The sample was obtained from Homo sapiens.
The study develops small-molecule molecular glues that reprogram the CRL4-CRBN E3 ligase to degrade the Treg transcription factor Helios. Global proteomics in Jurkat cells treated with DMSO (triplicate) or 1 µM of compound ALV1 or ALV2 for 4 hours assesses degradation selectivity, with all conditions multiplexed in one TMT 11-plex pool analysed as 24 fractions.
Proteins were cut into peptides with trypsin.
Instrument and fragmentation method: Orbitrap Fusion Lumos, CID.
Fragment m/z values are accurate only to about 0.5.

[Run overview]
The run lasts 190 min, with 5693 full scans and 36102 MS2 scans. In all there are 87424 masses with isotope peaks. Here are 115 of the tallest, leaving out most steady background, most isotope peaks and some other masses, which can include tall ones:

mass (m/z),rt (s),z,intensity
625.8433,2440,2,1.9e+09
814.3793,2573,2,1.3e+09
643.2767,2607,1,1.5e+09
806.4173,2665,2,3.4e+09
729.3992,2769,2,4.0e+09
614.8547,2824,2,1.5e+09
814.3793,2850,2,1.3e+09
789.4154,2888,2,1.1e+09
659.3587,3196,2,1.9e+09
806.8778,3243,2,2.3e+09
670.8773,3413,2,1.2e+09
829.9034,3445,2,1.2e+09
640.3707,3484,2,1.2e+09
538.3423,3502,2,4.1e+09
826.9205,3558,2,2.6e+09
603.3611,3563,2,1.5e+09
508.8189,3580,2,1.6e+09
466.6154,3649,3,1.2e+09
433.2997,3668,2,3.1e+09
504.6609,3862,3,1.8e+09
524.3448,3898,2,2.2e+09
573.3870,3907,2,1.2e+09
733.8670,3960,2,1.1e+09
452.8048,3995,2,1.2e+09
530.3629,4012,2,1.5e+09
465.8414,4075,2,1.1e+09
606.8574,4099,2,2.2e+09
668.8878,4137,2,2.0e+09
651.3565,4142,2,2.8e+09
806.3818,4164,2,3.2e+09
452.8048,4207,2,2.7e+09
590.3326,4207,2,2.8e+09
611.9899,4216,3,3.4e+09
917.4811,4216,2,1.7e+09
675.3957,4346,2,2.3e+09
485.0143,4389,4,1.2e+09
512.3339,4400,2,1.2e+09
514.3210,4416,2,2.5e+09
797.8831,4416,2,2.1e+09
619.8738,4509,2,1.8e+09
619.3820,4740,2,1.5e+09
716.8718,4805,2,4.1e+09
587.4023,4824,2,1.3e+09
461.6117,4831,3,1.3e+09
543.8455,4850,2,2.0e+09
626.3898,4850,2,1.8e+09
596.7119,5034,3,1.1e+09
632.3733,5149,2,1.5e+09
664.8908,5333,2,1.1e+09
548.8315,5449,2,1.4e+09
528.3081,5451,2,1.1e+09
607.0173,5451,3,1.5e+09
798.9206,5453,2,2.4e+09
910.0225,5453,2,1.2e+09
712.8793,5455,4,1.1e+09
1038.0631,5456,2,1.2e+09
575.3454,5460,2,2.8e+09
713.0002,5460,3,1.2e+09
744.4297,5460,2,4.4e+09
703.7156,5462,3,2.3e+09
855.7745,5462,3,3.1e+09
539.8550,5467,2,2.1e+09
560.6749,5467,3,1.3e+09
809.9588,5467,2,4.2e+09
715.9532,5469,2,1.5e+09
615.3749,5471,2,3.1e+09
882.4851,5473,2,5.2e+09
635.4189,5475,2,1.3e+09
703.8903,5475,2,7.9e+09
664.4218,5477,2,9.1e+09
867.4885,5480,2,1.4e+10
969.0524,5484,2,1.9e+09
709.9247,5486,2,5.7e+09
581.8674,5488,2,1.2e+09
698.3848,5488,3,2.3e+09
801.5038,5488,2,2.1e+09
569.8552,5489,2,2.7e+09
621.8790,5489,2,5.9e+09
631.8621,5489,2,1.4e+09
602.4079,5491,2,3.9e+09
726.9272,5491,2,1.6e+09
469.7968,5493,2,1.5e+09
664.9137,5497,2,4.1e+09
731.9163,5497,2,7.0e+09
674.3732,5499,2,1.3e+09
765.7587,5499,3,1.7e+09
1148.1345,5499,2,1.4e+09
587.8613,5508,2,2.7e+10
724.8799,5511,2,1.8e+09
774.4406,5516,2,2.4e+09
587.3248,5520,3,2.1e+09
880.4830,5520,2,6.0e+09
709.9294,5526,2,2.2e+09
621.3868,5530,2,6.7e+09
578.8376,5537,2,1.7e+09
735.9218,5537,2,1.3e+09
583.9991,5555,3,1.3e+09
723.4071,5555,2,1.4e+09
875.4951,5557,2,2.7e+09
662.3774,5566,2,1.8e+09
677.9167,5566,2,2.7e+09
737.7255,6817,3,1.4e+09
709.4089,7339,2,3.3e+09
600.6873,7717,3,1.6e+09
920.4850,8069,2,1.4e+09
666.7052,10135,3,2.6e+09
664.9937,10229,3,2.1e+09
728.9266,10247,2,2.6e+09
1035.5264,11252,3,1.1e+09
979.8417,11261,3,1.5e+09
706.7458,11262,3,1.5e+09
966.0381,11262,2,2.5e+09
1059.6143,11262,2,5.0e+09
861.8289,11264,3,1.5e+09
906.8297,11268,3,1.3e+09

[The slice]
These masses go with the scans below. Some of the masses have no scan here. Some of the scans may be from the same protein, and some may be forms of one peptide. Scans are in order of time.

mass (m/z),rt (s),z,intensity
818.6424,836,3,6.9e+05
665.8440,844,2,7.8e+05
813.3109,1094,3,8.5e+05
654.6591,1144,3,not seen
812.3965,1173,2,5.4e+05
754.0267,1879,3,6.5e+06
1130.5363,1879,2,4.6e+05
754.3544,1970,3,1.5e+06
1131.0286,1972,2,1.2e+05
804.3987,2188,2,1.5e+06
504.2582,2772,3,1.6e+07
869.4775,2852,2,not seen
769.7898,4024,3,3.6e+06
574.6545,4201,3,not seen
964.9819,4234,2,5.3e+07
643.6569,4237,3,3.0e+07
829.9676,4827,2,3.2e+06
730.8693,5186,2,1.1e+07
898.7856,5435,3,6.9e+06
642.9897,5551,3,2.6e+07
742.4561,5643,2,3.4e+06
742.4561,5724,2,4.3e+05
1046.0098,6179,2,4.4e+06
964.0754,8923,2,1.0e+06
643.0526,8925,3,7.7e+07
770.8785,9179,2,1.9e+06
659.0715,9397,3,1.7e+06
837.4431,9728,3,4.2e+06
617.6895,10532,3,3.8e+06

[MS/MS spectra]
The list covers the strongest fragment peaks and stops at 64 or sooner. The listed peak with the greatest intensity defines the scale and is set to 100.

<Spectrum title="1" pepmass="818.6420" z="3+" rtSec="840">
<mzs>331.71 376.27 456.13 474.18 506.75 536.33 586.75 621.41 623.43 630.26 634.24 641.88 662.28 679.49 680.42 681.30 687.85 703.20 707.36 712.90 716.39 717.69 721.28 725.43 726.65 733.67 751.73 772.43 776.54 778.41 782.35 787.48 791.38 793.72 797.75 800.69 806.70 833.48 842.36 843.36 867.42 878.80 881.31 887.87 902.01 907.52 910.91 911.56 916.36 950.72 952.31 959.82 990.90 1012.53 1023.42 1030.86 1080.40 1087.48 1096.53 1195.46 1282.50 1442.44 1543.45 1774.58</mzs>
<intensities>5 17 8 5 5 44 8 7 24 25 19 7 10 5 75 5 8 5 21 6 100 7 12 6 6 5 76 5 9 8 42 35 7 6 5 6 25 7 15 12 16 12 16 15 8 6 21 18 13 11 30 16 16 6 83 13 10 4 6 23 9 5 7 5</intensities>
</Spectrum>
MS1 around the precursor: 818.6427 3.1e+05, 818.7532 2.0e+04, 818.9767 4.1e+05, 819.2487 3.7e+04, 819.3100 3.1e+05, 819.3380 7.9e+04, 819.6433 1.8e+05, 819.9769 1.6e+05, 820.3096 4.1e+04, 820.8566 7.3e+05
Top hit: M[Oxidation]DPNC[Carbamidomethyl]SC[Carbamidomethyl]AAGDSC[Carbamidomethyl]TC[Carbamidomethyl]AGSC[Carbamidomethyl]K[TMT6plex], probability 0.98
Annotation:
- 536.33: y2
- 623.43: y3
- 680.42: y4
- 911.56: y6
- 1012.53: y7
- 506.75: y7 2+
- 586.75: y8 2+
- 630.26: y9 2+
- 687.85: y10 2+
- 716.39: y11 2+
- 751.73: y12 2+
- 787.48: y13 2+
- 867.42: y14 2+
- 910.91: y15 2+
- 990.90: y16 2+
- 1096.53: y18 2+
- 474.18: b4
- 634.24: b5
- 721.28: b6
- 881.31: b7
- 952.31: b8
- 1023.42: b9
- 1080.40: b10
- 1195.46: b11
- 1282.50: b12
- 641.88: b12 2+
- 1442.44: b13
- 1543.45: b14
- 772.43: b14 2+
- 1774.58: b16
- 887.87: b16 2+
- 916.36: b17 2+
- 959.82: b18 2+
- 707.36: y11-H2O 2+
- 778.41: y13-H2O 2+
- 902.01: y15-H2O 2+
- 1087.48: y18-H2O 2+
- 703.20: b6-H2O
- 712.90: b13-H2O 2+
- 878.80: b16-H2O 2+
- 907.52: b17-H2O 2+
- 1030.86: b19-H2O 2+
- 376.27: y1 or y5 2+
- 681.30: y4 isotope

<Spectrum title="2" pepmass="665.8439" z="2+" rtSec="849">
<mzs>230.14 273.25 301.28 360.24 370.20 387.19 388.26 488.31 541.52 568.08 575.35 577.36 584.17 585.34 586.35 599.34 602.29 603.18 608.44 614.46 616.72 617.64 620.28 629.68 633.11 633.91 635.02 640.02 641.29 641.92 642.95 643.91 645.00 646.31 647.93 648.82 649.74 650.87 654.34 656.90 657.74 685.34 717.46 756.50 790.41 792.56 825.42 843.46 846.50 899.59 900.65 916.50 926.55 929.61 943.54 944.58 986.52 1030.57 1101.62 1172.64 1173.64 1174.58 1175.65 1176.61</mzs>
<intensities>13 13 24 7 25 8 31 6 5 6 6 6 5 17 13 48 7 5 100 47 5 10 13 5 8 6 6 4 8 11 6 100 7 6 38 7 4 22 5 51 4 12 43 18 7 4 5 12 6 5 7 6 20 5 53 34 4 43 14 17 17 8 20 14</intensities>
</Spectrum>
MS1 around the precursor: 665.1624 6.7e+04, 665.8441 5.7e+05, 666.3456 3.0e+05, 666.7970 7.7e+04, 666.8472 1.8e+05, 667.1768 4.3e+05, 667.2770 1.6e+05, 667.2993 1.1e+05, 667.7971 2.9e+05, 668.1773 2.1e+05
Top hit: [TMT6plex]-ASPEAASTPRD, probability 0.99
Annotation:
- 387.19: y3
- 488.31: y4
- 575.35: y5
- 646.31: y6
- 717.46: y7
- 846.50: y8
- 943.54: y9
- 1030.57: y10
- 301.28: b1
- 388.26: b2
- 614.46: b4
- 685.34: b5
- 756.50: b6
- 843.46: b7
- 599.34: b10 2+
- 825.42: b7-H2O
- 273.25: a1
- 360.24: a2
- 370.20: y3-NH3 or b2-H2O
- 926.55: b8-H2O or y9-NH3
- 656.90: parent-H2O 2+

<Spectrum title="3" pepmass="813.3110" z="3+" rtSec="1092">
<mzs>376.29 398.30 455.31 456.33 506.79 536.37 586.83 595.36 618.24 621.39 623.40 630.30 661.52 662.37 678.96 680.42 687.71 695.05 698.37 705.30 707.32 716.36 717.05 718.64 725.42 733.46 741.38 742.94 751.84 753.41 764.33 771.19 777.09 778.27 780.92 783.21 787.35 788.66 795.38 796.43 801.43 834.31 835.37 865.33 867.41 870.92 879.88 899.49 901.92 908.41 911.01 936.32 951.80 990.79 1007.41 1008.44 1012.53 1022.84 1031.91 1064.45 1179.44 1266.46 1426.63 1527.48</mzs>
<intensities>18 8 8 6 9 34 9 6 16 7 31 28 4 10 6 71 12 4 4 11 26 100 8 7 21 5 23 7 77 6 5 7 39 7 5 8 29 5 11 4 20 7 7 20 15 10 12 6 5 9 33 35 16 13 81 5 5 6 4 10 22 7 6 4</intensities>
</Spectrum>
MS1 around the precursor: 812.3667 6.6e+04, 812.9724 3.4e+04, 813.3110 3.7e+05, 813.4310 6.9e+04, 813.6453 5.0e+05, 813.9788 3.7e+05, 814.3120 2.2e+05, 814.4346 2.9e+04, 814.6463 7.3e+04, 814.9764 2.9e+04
Relative to scan 1, the neutral mass is about 15.99 Da lighter. Recurring here: that scan's y9 2+, y10 2+, y11 2+, y12 2+, y13 2+, y14 2+, y15 2+ and y16 2+. Shifted by that mass: that scan's b5 to 618.24, b6 to 705.30, b7 to 865.33, b8 to 936.32, b9 to 1007.41.
Top hit: MDPNC[Carbamidomethyl]SC[Carbamidomethyl]AAGDSC[Carbamidomethyl]TC[Carbamidomethyl]AGSC[Carbamidomethyl]K[TMT6plex], probability 0.99
Annotation:
- 376.29: y1
- 536.37: y2
- 623.40: y3
- 680.42: y4
- 1012.53: y7
- 506.79: y7 2+
- 586.83: y8 2+
- 630.30: y9 2+
- 687.71: y10 2+
- 716.36: y11 2+
- 751.84: y12 2+
- 787.35: y13 2+
- 867.41: y14 2+
- 911.01: y15 2+
- 990.79: y16 2+
- 618.24: b5
- 705.30: b6
- 865.33: b7
- 936.32: b8
- 1007.41: b9
- 1064.45: b10
- 1179.44: b11
- 1266.46: b12
- 1426.63: b13
- 1527.48: b14
- 764.33: b14 2+
- 879.88: b16 2+
- 951.80: b18 2+
- 1031.91: b19 2+
- 662.37: y4-H2O
- 733.46: y5-H2O
- 678.96: y10-H2O 2+
- 707.32: y11-H2O 2+
- 742.94: y12-H2O 2+
- 901.92: y15-H2O 2+
- 870.92: b16-H2O 2+
- 899.49: b17-H2O 2+
- 1022.84: b19-H2O 2+
- 908.41: b17 2+ or a8
- 1008.44: b9 isotope

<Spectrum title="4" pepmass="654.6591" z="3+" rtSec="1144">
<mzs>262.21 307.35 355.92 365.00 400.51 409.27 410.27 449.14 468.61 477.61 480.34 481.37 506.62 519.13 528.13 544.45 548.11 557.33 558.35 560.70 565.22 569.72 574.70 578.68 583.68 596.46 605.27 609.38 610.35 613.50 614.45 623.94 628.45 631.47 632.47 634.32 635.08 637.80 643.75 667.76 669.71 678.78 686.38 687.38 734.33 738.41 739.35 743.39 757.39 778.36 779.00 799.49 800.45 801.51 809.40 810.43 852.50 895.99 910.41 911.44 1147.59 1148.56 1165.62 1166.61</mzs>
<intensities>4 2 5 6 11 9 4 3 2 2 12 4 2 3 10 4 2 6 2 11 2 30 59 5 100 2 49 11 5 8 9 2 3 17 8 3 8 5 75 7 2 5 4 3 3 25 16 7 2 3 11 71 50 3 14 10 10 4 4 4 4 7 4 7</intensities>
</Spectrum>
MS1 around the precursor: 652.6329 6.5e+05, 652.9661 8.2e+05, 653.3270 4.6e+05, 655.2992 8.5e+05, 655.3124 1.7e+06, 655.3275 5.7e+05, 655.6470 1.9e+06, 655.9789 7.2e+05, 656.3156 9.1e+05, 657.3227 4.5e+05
Top hit: no confident match

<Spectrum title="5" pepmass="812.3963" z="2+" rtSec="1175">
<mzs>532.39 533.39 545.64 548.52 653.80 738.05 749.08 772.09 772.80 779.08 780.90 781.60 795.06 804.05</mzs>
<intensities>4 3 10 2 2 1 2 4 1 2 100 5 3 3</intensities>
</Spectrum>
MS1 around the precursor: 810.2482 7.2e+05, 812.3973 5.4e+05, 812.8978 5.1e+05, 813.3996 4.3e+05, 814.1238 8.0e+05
Top hit: [Acetyl]-M[Oxidation]ETDLNSQDRK[TMT6plex], probability 0.90
Annotation:
- 532.39: y2
- 545.64: y7 2+

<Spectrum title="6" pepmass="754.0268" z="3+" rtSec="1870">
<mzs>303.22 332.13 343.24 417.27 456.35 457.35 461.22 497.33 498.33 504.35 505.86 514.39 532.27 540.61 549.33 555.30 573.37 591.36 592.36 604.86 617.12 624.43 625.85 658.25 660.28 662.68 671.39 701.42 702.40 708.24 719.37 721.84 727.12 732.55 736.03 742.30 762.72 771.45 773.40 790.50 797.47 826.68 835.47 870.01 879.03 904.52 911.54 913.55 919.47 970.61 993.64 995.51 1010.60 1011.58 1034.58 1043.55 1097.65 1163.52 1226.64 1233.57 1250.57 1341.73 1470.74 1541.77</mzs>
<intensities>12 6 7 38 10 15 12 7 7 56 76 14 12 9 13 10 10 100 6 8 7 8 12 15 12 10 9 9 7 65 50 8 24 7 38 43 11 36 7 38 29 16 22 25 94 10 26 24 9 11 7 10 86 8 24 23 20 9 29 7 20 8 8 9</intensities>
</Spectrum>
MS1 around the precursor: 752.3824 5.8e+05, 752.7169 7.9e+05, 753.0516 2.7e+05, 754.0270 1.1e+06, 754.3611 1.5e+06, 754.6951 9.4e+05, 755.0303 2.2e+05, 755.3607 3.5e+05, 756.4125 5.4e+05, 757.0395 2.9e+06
Top hit: [TMT6plex]-LNGPGENVSEDEAQSSNQR, probability 0.99
Annotation:
- 303.22: y2
- 417.27: y3
- 504.35: y4
- 591.36: y5
- 719.37: y6
- 790.50: y7
- 919.47: y8
- 1163.52: y10
- 1250.57: y11
- 625.85: y11 2+
- 732.55: y13 2+
- 343.24: b1
- 457.35: b2
- 514.39: b3
- 797.47: b6
- 911.54: b7
- 456.35: b7 2+
- 1010.60: b8
- 505.86: b8 2+
- 1097.65: b9
- 549.33: b9 2+
- 1226.64: b10
- 1341.73: b11
- 671.39: b11 2+
- 1470.74: b12
- 736.03: b12 2+
- 1541.77: b13
- 771.45: b13 2+
- 835.47: b14 2+
- 879.03: b15 2+
- 1043.55: b18 2+
- 701.42: y6-H2O
- 773.40: y7-NH3
- 1233.57: y11-NH3
- 497.33: b3-NH3
- 993.64: b8-NH3
- 540.61: b9-H2O 2+
- 604.86: b10-H2O 2+
- 727.12: b12-H2O 2+
- 826.68: b14-H2O 2+
- 870.01: b15-H2O 2+
- 913.55: b16-H2O 2+
- 970.61: b17-H2O 2+
- 573.37: y5-H2O or y10-H2O 2+
- 1034.58: y9 or b18-H2O 2+
- 592.36: y5 isotope
- 1011.58: b8 isotope

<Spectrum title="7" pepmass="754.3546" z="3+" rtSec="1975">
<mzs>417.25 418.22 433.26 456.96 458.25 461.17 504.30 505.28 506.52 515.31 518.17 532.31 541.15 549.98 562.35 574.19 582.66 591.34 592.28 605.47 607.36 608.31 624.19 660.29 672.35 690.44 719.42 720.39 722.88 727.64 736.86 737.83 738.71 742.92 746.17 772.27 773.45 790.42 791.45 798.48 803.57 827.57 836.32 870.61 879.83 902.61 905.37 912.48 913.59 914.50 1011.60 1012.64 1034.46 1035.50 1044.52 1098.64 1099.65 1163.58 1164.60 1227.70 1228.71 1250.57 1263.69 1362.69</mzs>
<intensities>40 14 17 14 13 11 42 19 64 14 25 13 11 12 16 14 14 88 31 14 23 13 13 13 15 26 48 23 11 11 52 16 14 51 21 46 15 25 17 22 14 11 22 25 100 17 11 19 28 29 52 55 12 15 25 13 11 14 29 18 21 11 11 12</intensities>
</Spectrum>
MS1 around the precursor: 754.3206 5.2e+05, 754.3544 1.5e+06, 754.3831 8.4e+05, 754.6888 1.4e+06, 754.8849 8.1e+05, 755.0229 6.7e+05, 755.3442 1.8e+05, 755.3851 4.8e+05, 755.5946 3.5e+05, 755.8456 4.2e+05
Against scan 6, the neutral mass is about 0.98 Da heavier. Recurring here: scan 6's y3, y4, y5, y6, y7, y10 and y11.
Top hit: [TMT6plex]-LN[Deamidated]GPGENVSEDEAQSSNQR, probability 0.95
Annotation:
- 417.25: y3
- 504.30: y4
- 591.34: y5
- 719.42: y6
- 790.42: y7
- 1034.46: y9
- 1163.58: y10
- 1250.57: y11
- 902.61: y17 2+
- 458.25: b2
- 515.31: b3
- 798.48: b6
- 912.48: b7
- 1011.60: b8
- 506.52: b8 2+
- 1098.64: b9
- 549.98: b9 2+
- 1227.70: b10
- 772.27: b13 2+
- 879.83: b15 2+
- 605.47: b10-H2O 2+
- 870.61: b15-H2O 2+
- 418.22: y3 isotope
- 505.28: y4 isotope
- 592.28: y5 isotope
- 720.39: y6 isotope
- 1099.65: b9 isotope

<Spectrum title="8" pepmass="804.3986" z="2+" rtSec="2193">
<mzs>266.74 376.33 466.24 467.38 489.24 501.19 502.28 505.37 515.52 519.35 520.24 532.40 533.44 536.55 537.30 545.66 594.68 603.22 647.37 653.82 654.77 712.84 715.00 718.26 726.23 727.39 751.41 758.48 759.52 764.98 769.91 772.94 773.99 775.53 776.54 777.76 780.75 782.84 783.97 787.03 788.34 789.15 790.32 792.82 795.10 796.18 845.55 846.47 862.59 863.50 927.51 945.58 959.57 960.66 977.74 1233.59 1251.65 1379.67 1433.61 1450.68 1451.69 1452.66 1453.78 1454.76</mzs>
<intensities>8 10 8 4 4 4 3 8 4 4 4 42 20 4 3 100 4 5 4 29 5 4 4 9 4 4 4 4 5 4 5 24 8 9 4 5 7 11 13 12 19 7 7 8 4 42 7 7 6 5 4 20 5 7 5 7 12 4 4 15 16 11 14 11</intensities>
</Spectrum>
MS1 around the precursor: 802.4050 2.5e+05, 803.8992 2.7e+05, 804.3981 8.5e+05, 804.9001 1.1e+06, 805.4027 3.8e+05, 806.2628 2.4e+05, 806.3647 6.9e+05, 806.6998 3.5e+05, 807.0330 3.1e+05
Top hit: [Acetyl]-METDLNSQDRK[TMT6plex], probability 0.99
Annotation:
- 376.33: y1
- 532.40: y2
- 647.37: y3
- 775.53: y4
- 862.59: y5
- 545.66: y7 2+
- 653.82: y9 2+
- 519.35: b4
- 515.52: y2-NH3
- 758.48: y4-NH3
- 845.55: y5-NH3
- 959.57: y6-NH3
- 501.19: b4-H2O
- 718.26: y10 2+ or a6
- 533.44: y2 isotope
- 776.54: y4 isotope

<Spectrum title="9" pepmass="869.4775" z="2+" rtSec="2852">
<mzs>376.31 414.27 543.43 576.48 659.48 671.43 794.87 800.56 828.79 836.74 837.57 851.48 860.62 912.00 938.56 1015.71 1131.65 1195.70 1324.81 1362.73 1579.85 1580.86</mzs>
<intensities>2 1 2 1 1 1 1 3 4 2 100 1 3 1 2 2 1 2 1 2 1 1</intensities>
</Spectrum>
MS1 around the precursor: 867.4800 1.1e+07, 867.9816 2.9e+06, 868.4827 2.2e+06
Top hit: [TMT6plex]-AIEQESQM[Oxidation]SLK[TMT6plex], probability 0.90
Annotation:
- 376.31: y1
- 576.48: y3
- 543.43: b3
- 671.43: b4
- 800.56: b5
- 1362.73: b10
- 860.62: parent-H2O 2+

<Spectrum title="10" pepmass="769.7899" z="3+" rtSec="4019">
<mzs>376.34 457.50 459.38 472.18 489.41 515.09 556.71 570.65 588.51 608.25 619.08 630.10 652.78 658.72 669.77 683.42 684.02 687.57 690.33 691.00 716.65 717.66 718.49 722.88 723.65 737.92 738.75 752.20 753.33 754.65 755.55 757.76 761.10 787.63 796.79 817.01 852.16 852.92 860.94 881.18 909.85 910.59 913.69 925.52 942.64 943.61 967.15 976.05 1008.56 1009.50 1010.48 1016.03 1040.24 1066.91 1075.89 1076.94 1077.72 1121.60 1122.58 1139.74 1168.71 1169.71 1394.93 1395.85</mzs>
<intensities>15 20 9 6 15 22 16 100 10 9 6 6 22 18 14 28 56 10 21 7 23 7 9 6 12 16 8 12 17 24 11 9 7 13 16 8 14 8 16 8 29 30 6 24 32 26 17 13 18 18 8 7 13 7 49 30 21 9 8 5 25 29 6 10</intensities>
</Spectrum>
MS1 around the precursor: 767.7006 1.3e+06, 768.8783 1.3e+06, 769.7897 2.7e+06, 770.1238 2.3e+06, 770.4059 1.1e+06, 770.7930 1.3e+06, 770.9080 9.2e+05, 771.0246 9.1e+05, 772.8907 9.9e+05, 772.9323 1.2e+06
Top hit: [TMT6plex]-GATPK[TMT6plex]PEPEPEQVIK[TMT6plex], probability 0.99
Annotation:
- 376.34: y1
- 489.41: y2
- 588.51: y3
- 716.65: y4
- 942.64: y6
- 1168.71: y8
- 1394.93: y10
- 976.05: y13 2+
- 459.38: b3
- 913.69: b5
- 457.50: b5 2+
- 1139.74: b7
- 570.65: b7 2+
- 619.08: b8 2+
- 683.42: b9 2+
- 796.79: b11 2+
- 860.94: b12 2+
- 722.88: b10-H2O 2+
- 787.63: b11-H2O 2+
- 925.52: y12 2+ or y6-NH3
- 717.66: y4 isotope

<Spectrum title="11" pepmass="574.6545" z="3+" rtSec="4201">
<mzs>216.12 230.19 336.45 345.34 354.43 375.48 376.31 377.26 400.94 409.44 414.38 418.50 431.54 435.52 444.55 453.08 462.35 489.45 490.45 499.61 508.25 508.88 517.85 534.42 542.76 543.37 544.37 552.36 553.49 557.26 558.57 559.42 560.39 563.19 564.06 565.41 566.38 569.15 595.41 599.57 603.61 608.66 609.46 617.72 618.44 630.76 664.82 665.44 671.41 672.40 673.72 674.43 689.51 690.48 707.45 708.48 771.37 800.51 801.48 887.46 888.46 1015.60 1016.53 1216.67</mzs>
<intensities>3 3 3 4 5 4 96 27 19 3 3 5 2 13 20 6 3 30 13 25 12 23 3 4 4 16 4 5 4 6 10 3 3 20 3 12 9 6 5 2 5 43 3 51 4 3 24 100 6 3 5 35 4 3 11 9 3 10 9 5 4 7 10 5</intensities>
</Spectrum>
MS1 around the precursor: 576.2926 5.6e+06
Against scan 9, the neutral mass is about 16.00 Da lighter. Shared peaks include that scan's b3, b4, b5 and y1.
Top hit: [TMT6plex]-AIEQESQMSLK[TMT6plex], probability 0.99
Annotation:
- 376.31: y1
- 489.45: y2
- 707.45: y4
- 354.43: y4 2+
- 418.50: y5 2+
- 414.38: b2
- 543.37: b3
- 671.41: b4
- 800.51: b5
- 400.94: b5 2+
- 887.46: b6
- 444.55: b6 2+
- 1015.60: b7
- 508.25: b7 2+
- 617.72: b9 2+
- 689.51: y4-H2O
- 435.52: b6-H2O 2+
- 608.66: b9-H2O 2+
- 664.82: b10-H2O 2+
- 377.26: y1 isotope
- 490.45: y2 isotope
- 544.37: b3 isotope
- 672.40: b4 isotope

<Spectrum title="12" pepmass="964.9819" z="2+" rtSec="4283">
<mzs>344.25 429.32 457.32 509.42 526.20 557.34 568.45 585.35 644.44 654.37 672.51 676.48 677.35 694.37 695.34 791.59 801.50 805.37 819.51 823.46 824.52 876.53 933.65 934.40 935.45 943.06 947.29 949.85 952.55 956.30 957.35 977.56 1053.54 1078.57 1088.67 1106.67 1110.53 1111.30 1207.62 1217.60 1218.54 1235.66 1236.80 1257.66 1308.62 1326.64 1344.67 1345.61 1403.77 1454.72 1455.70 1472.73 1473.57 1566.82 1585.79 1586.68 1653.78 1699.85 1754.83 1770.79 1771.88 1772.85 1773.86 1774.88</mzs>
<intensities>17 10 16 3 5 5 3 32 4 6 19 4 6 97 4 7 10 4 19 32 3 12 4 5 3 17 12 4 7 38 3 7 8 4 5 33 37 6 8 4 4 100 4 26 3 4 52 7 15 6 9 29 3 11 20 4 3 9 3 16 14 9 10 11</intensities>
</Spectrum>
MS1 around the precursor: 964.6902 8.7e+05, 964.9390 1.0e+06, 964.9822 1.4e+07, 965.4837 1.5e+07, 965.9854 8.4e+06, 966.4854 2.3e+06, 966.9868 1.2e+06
Top hit: [TMT6plex]-NLQSFGTEEPAYSTR, probability 0.99
Annotation:
- 526.20: y4
- 694.37: y6
- 823.46: y7
- 952.55: y8
- 1053.54: y9
- 1110.53: y10
- 1257.66: y11
- 1344.67: y12
- 1472.73: y13
- 1585.79: y14
- 344.25: b1
- 457.32: b2
- 585.35: b3
- 672.51: b4
- 819.51: b5
- 876.53: b6
- 977.56: b7
- 1106.67: b8
- 1235.66: b9
- 1403.77: b11
- 1566.82: b12
- 1653.78: b13
- 1754.83: b14
- 509.42: y4-NH3
- 676.48: y6-H2O
- 677.35: y6-NH3
- 805.37: y7-H2O
- 934.40: y8-H2O
- 1326.64: y12-H2O
- 1454.72: y13-H2O
- 1455.70: y13-NH3
- 568.45: b3-NH3
- 654.37: b4-H2O
- 801.50: b5-H2O
- 1088.67: b8-H2O
- 1217.60: b9-H2O
- 1218.54: b9-NH3
- 429.32: a2
- 557.34: a3
- 644.44: a4
- 791.59: a5
- 1078.57: a8
- 1207.62: a9
- 956.30: parent-H2O 2+
- 695.34: y6 isotope
- 824.52: y7 isotope
- 1236.80: b9 isotope
- 1345.61: y12 isotope
- 1473.57: y13 isotope
- 1586.68: y14 isotope

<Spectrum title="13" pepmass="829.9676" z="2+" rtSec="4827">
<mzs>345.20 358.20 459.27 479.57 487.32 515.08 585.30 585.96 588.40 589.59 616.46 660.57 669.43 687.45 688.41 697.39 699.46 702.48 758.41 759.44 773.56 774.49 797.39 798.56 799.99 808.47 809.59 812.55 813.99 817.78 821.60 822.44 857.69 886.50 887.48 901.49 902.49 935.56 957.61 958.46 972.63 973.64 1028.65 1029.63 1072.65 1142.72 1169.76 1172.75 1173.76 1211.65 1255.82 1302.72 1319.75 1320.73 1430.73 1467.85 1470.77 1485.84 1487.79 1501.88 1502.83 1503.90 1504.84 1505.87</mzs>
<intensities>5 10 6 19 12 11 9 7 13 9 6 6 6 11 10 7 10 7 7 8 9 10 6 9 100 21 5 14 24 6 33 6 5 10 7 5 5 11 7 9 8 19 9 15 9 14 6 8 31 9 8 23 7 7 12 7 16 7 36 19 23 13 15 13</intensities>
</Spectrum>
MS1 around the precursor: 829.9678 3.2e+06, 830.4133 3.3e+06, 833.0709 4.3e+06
Top hit: [TMT6plex]-QETVAQAALLTER, probability 0.99
Annotation:
- 702.48: y6
- 773.56: y7
- 901.49: y8
- 972.63: y9
- 1172.75: y11
- 358.20: b1
- 487.32: b2
- 588.40: b3
- 687.45: b4
- 758.41: b5
- 886.50: b6
- 957.61: b7
- 1028.65: b8
- 669.43: b4-H2O
- 1467.85: b12-NH3
- 459.27: a2

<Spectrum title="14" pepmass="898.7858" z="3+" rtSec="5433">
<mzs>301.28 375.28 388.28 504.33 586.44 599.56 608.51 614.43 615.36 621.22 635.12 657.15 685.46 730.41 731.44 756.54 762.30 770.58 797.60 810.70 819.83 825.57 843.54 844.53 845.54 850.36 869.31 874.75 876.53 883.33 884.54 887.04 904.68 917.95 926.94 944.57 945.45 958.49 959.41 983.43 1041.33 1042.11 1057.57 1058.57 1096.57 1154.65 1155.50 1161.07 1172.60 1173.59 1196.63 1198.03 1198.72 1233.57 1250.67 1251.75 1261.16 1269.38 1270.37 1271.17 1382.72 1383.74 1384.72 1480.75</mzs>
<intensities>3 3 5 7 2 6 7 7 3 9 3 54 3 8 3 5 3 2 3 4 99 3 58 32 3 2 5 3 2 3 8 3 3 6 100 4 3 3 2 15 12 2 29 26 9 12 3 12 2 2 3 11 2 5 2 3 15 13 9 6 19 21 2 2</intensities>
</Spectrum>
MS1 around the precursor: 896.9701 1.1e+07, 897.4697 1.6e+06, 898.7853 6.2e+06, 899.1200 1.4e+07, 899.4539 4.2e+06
Relative to scan 2, this peptide measures about 1363.66 Da heavier. Shared peaks include scan 2's b1, b2, b4, b5, b6 and b10 2+.
Top hit: [TMT6plex]-ASPEAASTPRDPIDVDLPEEAER, probability 0.99
Annotation:
- 375.28: y3
- 504.33: y4
- 730.41: y6
- 958.49: y8
- 1057.57: y9
- 1172.60: y10
- 1382.72: y12
- 1041.33: y19 2+
- 1198.03: y22 2+
- 301.28: b1
- 388.28: b2
- 614.43: b4
- 685.46: b5
- 756.54: b6
- 944.57: b8
- 599.56: b10 2+
- 657.15: b11 2+
- 819.83: b14 2+
- 983.43: b17 2+
- 1161.07: b20 2+
- 1480.75: y13-NH3
- 1251.75: b22-H2O 2+
- 586.44: a4
- 843.54: y7 or b7
- 926.94: y16 2+ or b16 2+
- 731.44: y6 isotope
- 945.45: b8 isotope
- 959.41: y8 isotope
- 1173.59: y10 isotope

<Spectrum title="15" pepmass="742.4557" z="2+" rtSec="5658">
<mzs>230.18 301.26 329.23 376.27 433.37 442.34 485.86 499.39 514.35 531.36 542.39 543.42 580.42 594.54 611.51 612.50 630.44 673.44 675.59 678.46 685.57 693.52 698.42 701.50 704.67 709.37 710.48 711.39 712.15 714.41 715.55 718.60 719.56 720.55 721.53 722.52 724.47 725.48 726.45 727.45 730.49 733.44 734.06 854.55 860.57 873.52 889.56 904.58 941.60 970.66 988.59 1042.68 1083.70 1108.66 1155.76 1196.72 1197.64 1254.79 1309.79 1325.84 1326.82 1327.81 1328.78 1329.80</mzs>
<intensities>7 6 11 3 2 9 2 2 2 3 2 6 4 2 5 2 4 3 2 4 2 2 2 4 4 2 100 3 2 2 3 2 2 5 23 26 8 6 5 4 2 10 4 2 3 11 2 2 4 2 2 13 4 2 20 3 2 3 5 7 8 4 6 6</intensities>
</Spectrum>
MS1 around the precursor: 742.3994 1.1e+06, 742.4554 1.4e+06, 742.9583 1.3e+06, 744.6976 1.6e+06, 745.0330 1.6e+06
Top hit: [TMT6plex]-VITSDQPILLR, probability 0.99
Annotation:
- 514.35: y4
- 611.51: y5
- 854.55: y7
- 941.60: y8
- 1042.68: y9
- 1155.76: y10
- 329.23: b1
- 442.34: b2
- 543.42: b3
- 630.44: b4
- 873.52: b6
- 970.66: b7
- 1083.70: b8
- 1196.72: b9
- 1309.79: b10
- 721.53: y6-H2O
- 722.52: y6-NH3
- 301.26: a1
- 733.44: parent-H2O 2+
- 1197.64: b9 isotope

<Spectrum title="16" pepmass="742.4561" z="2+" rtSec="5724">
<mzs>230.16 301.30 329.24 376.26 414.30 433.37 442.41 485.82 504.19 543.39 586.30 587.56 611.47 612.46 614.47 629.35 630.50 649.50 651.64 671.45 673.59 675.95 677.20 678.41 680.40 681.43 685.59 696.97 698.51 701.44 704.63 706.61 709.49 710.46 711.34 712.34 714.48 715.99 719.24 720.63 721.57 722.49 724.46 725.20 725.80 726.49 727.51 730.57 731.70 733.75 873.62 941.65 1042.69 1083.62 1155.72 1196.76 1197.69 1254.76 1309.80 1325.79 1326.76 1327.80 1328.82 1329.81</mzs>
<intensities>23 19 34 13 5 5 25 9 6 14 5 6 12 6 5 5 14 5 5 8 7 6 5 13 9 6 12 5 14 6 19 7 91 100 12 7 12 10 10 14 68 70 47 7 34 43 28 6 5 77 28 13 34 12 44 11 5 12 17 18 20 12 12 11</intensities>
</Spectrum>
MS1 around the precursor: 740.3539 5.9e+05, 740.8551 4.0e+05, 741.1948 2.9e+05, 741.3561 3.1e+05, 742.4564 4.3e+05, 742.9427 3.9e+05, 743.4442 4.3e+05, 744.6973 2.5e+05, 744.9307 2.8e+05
The same precursor as scan 15. The peaks in common include scan 15's b6, b8, b9, b10, y5, y8, y9 and y10.
Top hit: [TMT6plex]-VITSDQPILLR, probability 0.99
Annotation:
- 611.47: y5
- 941.65: y8
- 1042.69: y9
- 1155.72: y10
- 329.24: b1
- 442.41: b2
- 543.39: b3
- 630.50: b4
- 873.62: b6
- 1083.62: b8
- 1196.76: b9
- 1309.80: b10
- 722.49: y6-NH3
- 301.30: a1
- 414.30: a2
- 733.75: parent-H2O 2+
- 1197.69: b9 isotope

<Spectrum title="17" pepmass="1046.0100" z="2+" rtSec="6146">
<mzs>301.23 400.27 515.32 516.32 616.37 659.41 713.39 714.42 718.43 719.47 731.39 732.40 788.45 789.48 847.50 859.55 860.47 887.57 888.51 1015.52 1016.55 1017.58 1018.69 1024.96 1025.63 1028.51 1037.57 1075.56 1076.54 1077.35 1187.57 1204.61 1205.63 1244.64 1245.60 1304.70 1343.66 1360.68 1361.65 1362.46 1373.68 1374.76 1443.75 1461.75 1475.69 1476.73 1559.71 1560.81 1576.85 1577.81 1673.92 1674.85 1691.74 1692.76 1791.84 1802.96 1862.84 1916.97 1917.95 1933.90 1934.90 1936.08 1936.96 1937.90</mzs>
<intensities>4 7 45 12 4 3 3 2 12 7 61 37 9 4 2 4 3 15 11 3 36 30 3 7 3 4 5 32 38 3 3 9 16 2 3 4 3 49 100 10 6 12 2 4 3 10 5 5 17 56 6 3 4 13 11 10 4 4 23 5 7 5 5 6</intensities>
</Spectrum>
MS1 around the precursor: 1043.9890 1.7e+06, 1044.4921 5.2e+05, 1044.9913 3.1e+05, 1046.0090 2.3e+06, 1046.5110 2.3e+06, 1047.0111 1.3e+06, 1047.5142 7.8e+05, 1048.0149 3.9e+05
Top hit: [TMT6plex]-AVDTDGVEPMESVLEDR, probability 0.99
Annotation:
- 718.43: y6
- 847.50: y7
- 1075.56: y9
- 1204.61: y10
- 1360.68: y12
- 1475.69: y13
- 1576.85: y14
- 1691.74: y15
- 301.23: b1
- 400.27: b2
- 515.32: b3
- 616.37: b4
- 731.39: b5
- 788.45: b6
- 887.57: b7
- 1016.55: b8
- 1244.64: b10
- 1373.68: b11
- 1916.97: b16
- 1187.57: y10-NH3
- 1343.66: y12-NH3
- 1673.92: y15-H2O
- 713.39: b5-H2O
- 859.55: a7
- 516.32: b3 isotope
- 732.40: b5 isotope
- 789.48: b6 isotope
- 1017.58: b8 isotope

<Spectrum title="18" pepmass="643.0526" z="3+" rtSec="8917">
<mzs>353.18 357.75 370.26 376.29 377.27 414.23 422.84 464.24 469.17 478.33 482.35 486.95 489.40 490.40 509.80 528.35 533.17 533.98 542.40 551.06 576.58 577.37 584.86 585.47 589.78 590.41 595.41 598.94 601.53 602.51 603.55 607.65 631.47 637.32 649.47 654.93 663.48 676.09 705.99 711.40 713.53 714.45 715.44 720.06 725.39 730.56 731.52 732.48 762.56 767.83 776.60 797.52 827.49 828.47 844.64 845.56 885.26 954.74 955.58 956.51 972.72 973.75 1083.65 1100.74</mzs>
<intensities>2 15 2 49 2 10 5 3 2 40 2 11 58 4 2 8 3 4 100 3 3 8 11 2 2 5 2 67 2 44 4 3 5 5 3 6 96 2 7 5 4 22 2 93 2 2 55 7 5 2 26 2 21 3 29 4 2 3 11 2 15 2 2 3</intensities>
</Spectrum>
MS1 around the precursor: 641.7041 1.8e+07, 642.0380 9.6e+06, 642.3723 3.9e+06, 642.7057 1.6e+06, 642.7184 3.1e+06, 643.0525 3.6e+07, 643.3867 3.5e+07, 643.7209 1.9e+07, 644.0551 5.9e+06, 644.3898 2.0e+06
Top hit: [TMT6plex]-AFEHLQQLELIK[TMT6plex], probability 0.99
Annotation:
- 376.29: y1
- 489.40: y2
- 602.51: y3
- 731.52: y4
- 844.64: y5
- 422.84: y5 2+
- 972.72: y6
- 486.95: y6 2+
- 1100.74: y7
- 551.06: y7 2+
- 607.65: y8 2+
- 577.37: b3
- 714.45: b4
- 357.75: b4 2+
- 827.49: b5
- 414.23: b5 2+
- 955.58: b6
- 478.33: b6 2+
- 1083.65: b7
- 542.40: b7 2+
- 598.94: b8 2+
- 663.48: b9 2+
- 720.06: b10 2+
- 776.60: b11 2+
- 713.53: y4-H2O
- 377.27: y1 isotope
- 490.40: y2 isotope
- 603.55: y3 isotope
- 715.44: b4 isotope
- 732.48: y4 isotope
- 828.47: b5 isotope
- 845.56: y5 isotope
- 956.51: b6 isotope
- 973.75: y6 isotope

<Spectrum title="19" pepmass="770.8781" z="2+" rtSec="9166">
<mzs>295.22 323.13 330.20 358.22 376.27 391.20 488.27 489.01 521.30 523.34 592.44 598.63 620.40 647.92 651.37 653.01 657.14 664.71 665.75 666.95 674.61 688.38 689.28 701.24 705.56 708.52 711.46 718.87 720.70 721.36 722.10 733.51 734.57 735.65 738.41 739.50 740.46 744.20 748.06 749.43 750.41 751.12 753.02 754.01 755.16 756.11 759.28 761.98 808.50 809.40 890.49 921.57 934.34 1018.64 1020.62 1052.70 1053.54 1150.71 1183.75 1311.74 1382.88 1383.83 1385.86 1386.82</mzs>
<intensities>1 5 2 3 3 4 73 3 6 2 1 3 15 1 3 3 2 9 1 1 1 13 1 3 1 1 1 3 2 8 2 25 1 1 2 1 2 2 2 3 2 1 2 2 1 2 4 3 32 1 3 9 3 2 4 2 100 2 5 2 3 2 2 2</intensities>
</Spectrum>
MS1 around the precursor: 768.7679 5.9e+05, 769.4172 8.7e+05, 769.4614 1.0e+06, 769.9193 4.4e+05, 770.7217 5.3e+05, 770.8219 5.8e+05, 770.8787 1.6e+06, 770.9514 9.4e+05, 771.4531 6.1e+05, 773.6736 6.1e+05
Top hit: unassigned

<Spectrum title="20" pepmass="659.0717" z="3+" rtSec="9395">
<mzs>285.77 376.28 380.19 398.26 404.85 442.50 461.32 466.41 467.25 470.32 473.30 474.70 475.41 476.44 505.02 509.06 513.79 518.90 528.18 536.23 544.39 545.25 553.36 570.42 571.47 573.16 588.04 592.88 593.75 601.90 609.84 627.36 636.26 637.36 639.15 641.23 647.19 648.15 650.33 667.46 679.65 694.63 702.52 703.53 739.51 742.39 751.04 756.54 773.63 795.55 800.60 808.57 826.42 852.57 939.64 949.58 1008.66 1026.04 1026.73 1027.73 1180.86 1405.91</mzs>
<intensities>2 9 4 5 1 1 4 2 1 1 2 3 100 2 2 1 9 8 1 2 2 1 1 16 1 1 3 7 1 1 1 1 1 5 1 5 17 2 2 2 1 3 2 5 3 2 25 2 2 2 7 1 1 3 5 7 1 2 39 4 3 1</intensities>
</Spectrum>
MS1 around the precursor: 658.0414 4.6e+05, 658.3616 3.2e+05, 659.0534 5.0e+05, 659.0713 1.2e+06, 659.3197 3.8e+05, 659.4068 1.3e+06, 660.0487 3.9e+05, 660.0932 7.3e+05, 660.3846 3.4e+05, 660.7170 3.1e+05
Top hit: [TMT6plex]-VLPSISLSPGPQPPK[TMT6plex], probability 0.99
Annotation:
- 376.28: y1
- 473.30: y2
- 570.42: y3
- 285.77: y3 2+
- 795.55: y5
- 398.26: y5 2+
- 852.57: y6
- 949.58: y7
- 475.41: y7 2+
- 518.90: y8 2+
- 739.51: b5
- 939.64: b7
- 1026.73: b8
- 513.79: b8 2+
- 1180.86: b10
- 703.53: b12 2+
- 800.60: b14 2+
- 461.32: b7-H2O 2+
- 694.63: b12-H2O 2+
- 571.47: y3 isotope
- 1027.73: b8 isotope

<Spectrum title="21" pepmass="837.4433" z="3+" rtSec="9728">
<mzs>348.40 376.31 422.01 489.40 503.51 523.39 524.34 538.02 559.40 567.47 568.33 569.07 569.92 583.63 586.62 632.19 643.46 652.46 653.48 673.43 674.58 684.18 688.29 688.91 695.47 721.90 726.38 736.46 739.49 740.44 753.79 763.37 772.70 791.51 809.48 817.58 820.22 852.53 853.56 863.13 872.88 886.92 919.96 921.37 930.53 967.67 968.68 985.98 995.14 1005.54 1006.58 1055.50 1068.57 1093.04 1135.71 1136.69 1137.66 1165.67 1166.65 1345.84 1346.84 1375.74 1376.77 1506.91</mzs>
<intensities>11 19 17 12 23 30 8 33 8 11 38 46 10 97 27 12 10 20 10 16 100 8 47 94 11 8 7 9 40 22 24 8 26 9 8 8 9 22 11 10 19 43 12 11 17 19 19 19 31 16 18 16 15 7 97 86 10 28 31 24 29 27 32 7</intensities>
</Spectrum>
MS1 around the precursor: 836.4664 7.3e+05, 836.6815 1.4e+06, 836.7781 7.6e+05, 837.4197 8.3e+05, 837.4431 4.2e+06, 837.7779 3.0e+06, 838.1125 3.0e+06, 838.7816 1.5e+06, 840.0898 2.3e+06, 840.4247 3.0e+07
Top hit: [TMT6plex]-TVHQFYC[Carbamidomethyl]PLPADLSEFK[TMT6plex], probability 0.99
Annotation:
- 376.31: y1
- 523.39: y2
- 652.46: y3
- 739.49: y4
- 852.53: y5
- 967.67: y6
- 1135.71: y8
- 568.33: y8 2+
- 1345.84: y10
- 673.43: y10 2+
- 753.79: y11 2+
- 567.47: b3
- 695.47: b4
- 348.40: b4 2+
- 422.01: b5 2+
- 1005.54: b6
- 503.51: b6 2+
- 1165.67: b7
- 583.63: b7 2+
- 632.19: b8 2+
- 1375.74: b9
- 688.29: b9 2+
- 772.70: b11 2+
- 886.92: b13 2+
- 559.40: y8-H2O 2+
- 763.37: b11-H2O 2+
- 524.34: y2 isotope
- 653.48: y3 isotope
- 740.44: y4 isotope
- 853.56: y5 isotope
- 1136.69: y8 isotope

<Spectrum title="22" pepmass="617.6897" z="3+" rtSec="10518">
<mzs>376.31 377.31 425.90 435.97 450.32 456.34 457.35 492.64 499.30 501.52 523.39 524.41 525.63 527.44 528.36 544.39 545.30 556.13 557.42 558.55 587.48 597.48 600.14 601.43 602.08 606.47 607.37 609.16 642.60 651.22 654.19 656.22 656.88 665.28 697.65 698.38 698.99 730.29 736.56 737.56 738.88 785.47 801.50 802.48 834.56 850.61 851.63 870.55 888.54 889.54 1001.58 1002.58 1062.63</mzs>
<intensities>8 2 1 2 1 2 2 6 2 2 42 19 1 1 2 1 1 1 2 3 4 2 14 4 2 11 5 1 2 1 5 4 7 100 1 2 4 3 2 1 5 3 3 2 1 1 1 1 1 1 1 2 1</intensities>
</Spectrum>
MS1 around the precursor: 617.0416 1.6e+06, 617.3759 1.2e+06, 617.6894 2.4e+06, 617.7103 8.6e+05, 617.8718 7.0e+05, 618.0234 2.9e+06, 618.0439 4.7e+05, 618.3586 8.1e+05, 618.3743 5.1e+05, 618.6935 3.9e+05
Top hit: [TMT6plex]-WQSGLSINNVFK[TMT6plex], probability 0.99
Annotation:
- 376.31: y1
- 523.39: y2
- 736.56: y4
- 801.50: b5
- 558.55: b8 2+
- 665.28: b10 2+
- 606.47: b9-H2O 2+
- 377.31: y1 isotope
- 524.41: y2 isotope
- 737.56: y4 isotope

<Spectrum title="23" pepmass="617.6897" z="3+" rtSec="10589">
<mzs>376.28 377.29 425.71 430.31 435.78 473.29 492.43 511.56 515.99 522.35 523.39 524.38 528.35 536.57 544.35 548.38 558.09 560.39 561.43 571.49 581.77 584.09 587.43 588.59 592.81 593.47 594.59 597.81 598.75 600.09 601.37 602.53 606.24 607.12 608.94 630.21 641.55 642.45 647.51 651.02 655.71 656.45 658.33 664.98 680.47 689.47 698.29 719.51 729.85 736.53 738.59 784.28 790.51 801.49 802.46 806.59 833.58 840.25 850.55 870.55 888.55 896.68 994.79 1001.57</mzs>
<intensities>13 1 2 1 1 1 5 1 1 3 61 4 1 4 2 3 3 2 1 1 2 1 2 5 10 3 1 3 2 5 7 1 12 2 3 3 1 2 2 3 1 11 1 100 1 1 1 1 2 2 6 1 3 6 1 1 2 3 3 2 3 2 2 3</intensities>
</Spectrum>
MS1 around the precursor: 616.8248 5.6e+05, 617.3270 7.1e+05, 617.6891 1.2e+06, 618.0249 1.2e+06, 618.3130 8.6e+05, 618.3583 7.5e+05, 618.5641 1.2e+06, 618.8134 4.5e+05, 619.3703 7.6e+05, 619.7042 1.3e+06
The same precursor as scan 22. Shared peaks include scan 22's b5, b10 2+, y1, y2 and y4.
Top hit: [TMT6plex]-WQSGLSINNVFK[TMT6plex], probability 0.99
Annotation:
- 376.28: y1
- 523.39: y2
- 736.53: y4
- 850.55: y5
- 544.35: b2
- 801.49: b5
- 888.55: b6
- 1001.57: b7
- 664.98: b10 2+
- 738.59: b11 2+
- 870.55: b6-H2O
- 606.24: b9-H2O 2+
- 377.29: y1 isotope
- 524.38: y2 isotope
- 802.46: b5 isotope

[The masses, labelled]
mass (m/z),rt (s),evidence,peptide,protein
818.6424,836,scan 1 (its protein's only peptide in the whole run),M[Oxidation]DPNC[Carbamidomethyl]SC[Carbamidomethyl]AAGDSC[Carbamidomethyl]TC[Carbamidomethyl]AGSC[Carbamidomethyl]K[TMT6plex],MT2A (rests on one peptide)
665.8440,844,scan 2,[TMT6plex]-ASPEAASTPRD,PML
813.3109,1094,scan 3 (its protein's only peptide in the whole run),MDPNC[Carbamidomethyl]SC[Carbamidomethyl]AAGDSC[Carbamidomethyl]TC[Carbamidomethyl]AGSC[Carbamidomethyl]K[TMT6plex],MT2A (rests on one peptide)
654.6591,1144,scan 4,unknown,-
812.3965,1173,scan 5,[Acetyl]-M[Oxidation]ETDLNSQDRK[TMT6plex],ATG13
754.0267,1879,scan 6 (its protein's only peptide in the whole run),[TMT6plex]-LNGPGENVSEDEAQSSNQR,LARP1B (rests on one peptide)
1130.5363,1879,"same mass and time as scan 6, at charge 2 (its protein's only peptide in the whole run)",[TMT6plex]-LNGPGENVSEDEAQSSNQR,LARP1B (rests on one peptide)
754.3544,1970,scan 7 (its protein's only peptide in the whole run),[TMT6plex]-LN[Deamidated]GPGENVSEDEAQSSNQR,LARP1B (rests on one peptide)
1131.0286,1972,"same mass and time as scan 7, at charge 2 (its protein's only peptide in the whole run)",[TMT6plex]-LN[Deamidated]GPGENVSEDEAQSSNQR,LARP1B (rests on one peptide)
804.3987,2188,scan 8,[Acetyl]-METDLNSQDRK[TMT6plex],ATG13
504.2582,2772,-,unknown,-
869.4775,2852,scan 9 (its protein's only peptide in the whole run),[TMT6plex]-AIEQESQM[Oxidation]SLK[TMT6plex],PMS1 (rests on one peptide)
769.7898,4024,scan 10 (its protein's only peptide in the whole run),[TMT6plex]-GATPK[TMT6plex]PEPEPEQVIK[TMT6plex],DTX2 (rests on one peptide)
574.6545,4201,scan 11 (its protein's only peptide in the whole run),[TMT6plex]-AIEQESQMSLK[TMT6plex],PMS1 (rests on one peptide)
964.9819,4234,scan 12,[TMT6plex]-NLQSFGTEEPAYSTR,KAT7
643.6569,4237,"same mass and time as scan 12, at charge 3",[TMT6plex]-NLQSFGTEEPAYSTR,KAT7
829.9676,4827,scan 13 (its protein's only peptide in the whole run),[TMT6plex]-QETVAQAALLTER,KIFC1 (rests on one peptide)
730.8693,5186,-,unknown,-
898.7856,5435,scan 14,[TMT6plex]-ASPEAASTPRDPIDVDLPEEAER,PML
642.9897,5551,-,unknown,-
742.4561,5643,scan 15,[TMT6plex]-VITSDQPILLR,POLDIP3
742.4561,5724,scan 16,[TMT6plex]-VITSDQPILLR,POLDIP3
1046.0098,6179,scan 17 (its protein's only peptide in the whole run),[TMT6plex]-AVDTDGVEPMESVLEDR,GATC (rests on one peptide)
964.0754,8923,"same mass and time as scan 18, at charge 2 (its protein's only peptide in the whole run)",[TMT6plex]-AFEHLQQLELIK[TMT6plex],ORC4 (rests on one peptide)
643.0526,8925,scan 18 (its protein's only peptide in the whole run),[TMT6plex]-AFEHLQQLELIK[TMT6plex],ORC4 (rests on one peptide)
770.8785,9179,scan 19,unknown,-
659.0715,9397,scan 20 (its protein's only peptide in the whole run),[TMT6plex]-VLPSISLSPGPQPPK[TMT6plex],RAD9A (rests on one peptide)
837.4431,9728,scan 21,[TMT6plex]-TVHQFYC[Carbamidomethyl]PLPADLSEFK[TMT6plex],PARN
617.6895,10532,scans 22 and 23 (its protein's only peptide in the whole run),[TMT6plex]-WQSGLSINNVFK[TMT6plex],FIGNL1 (rests on one peptide)

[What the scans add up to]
- Scans 2 and 14: 2 peptides of Protein PML (PML, P29590). These scans cover residues 402-424 of its 882 residues.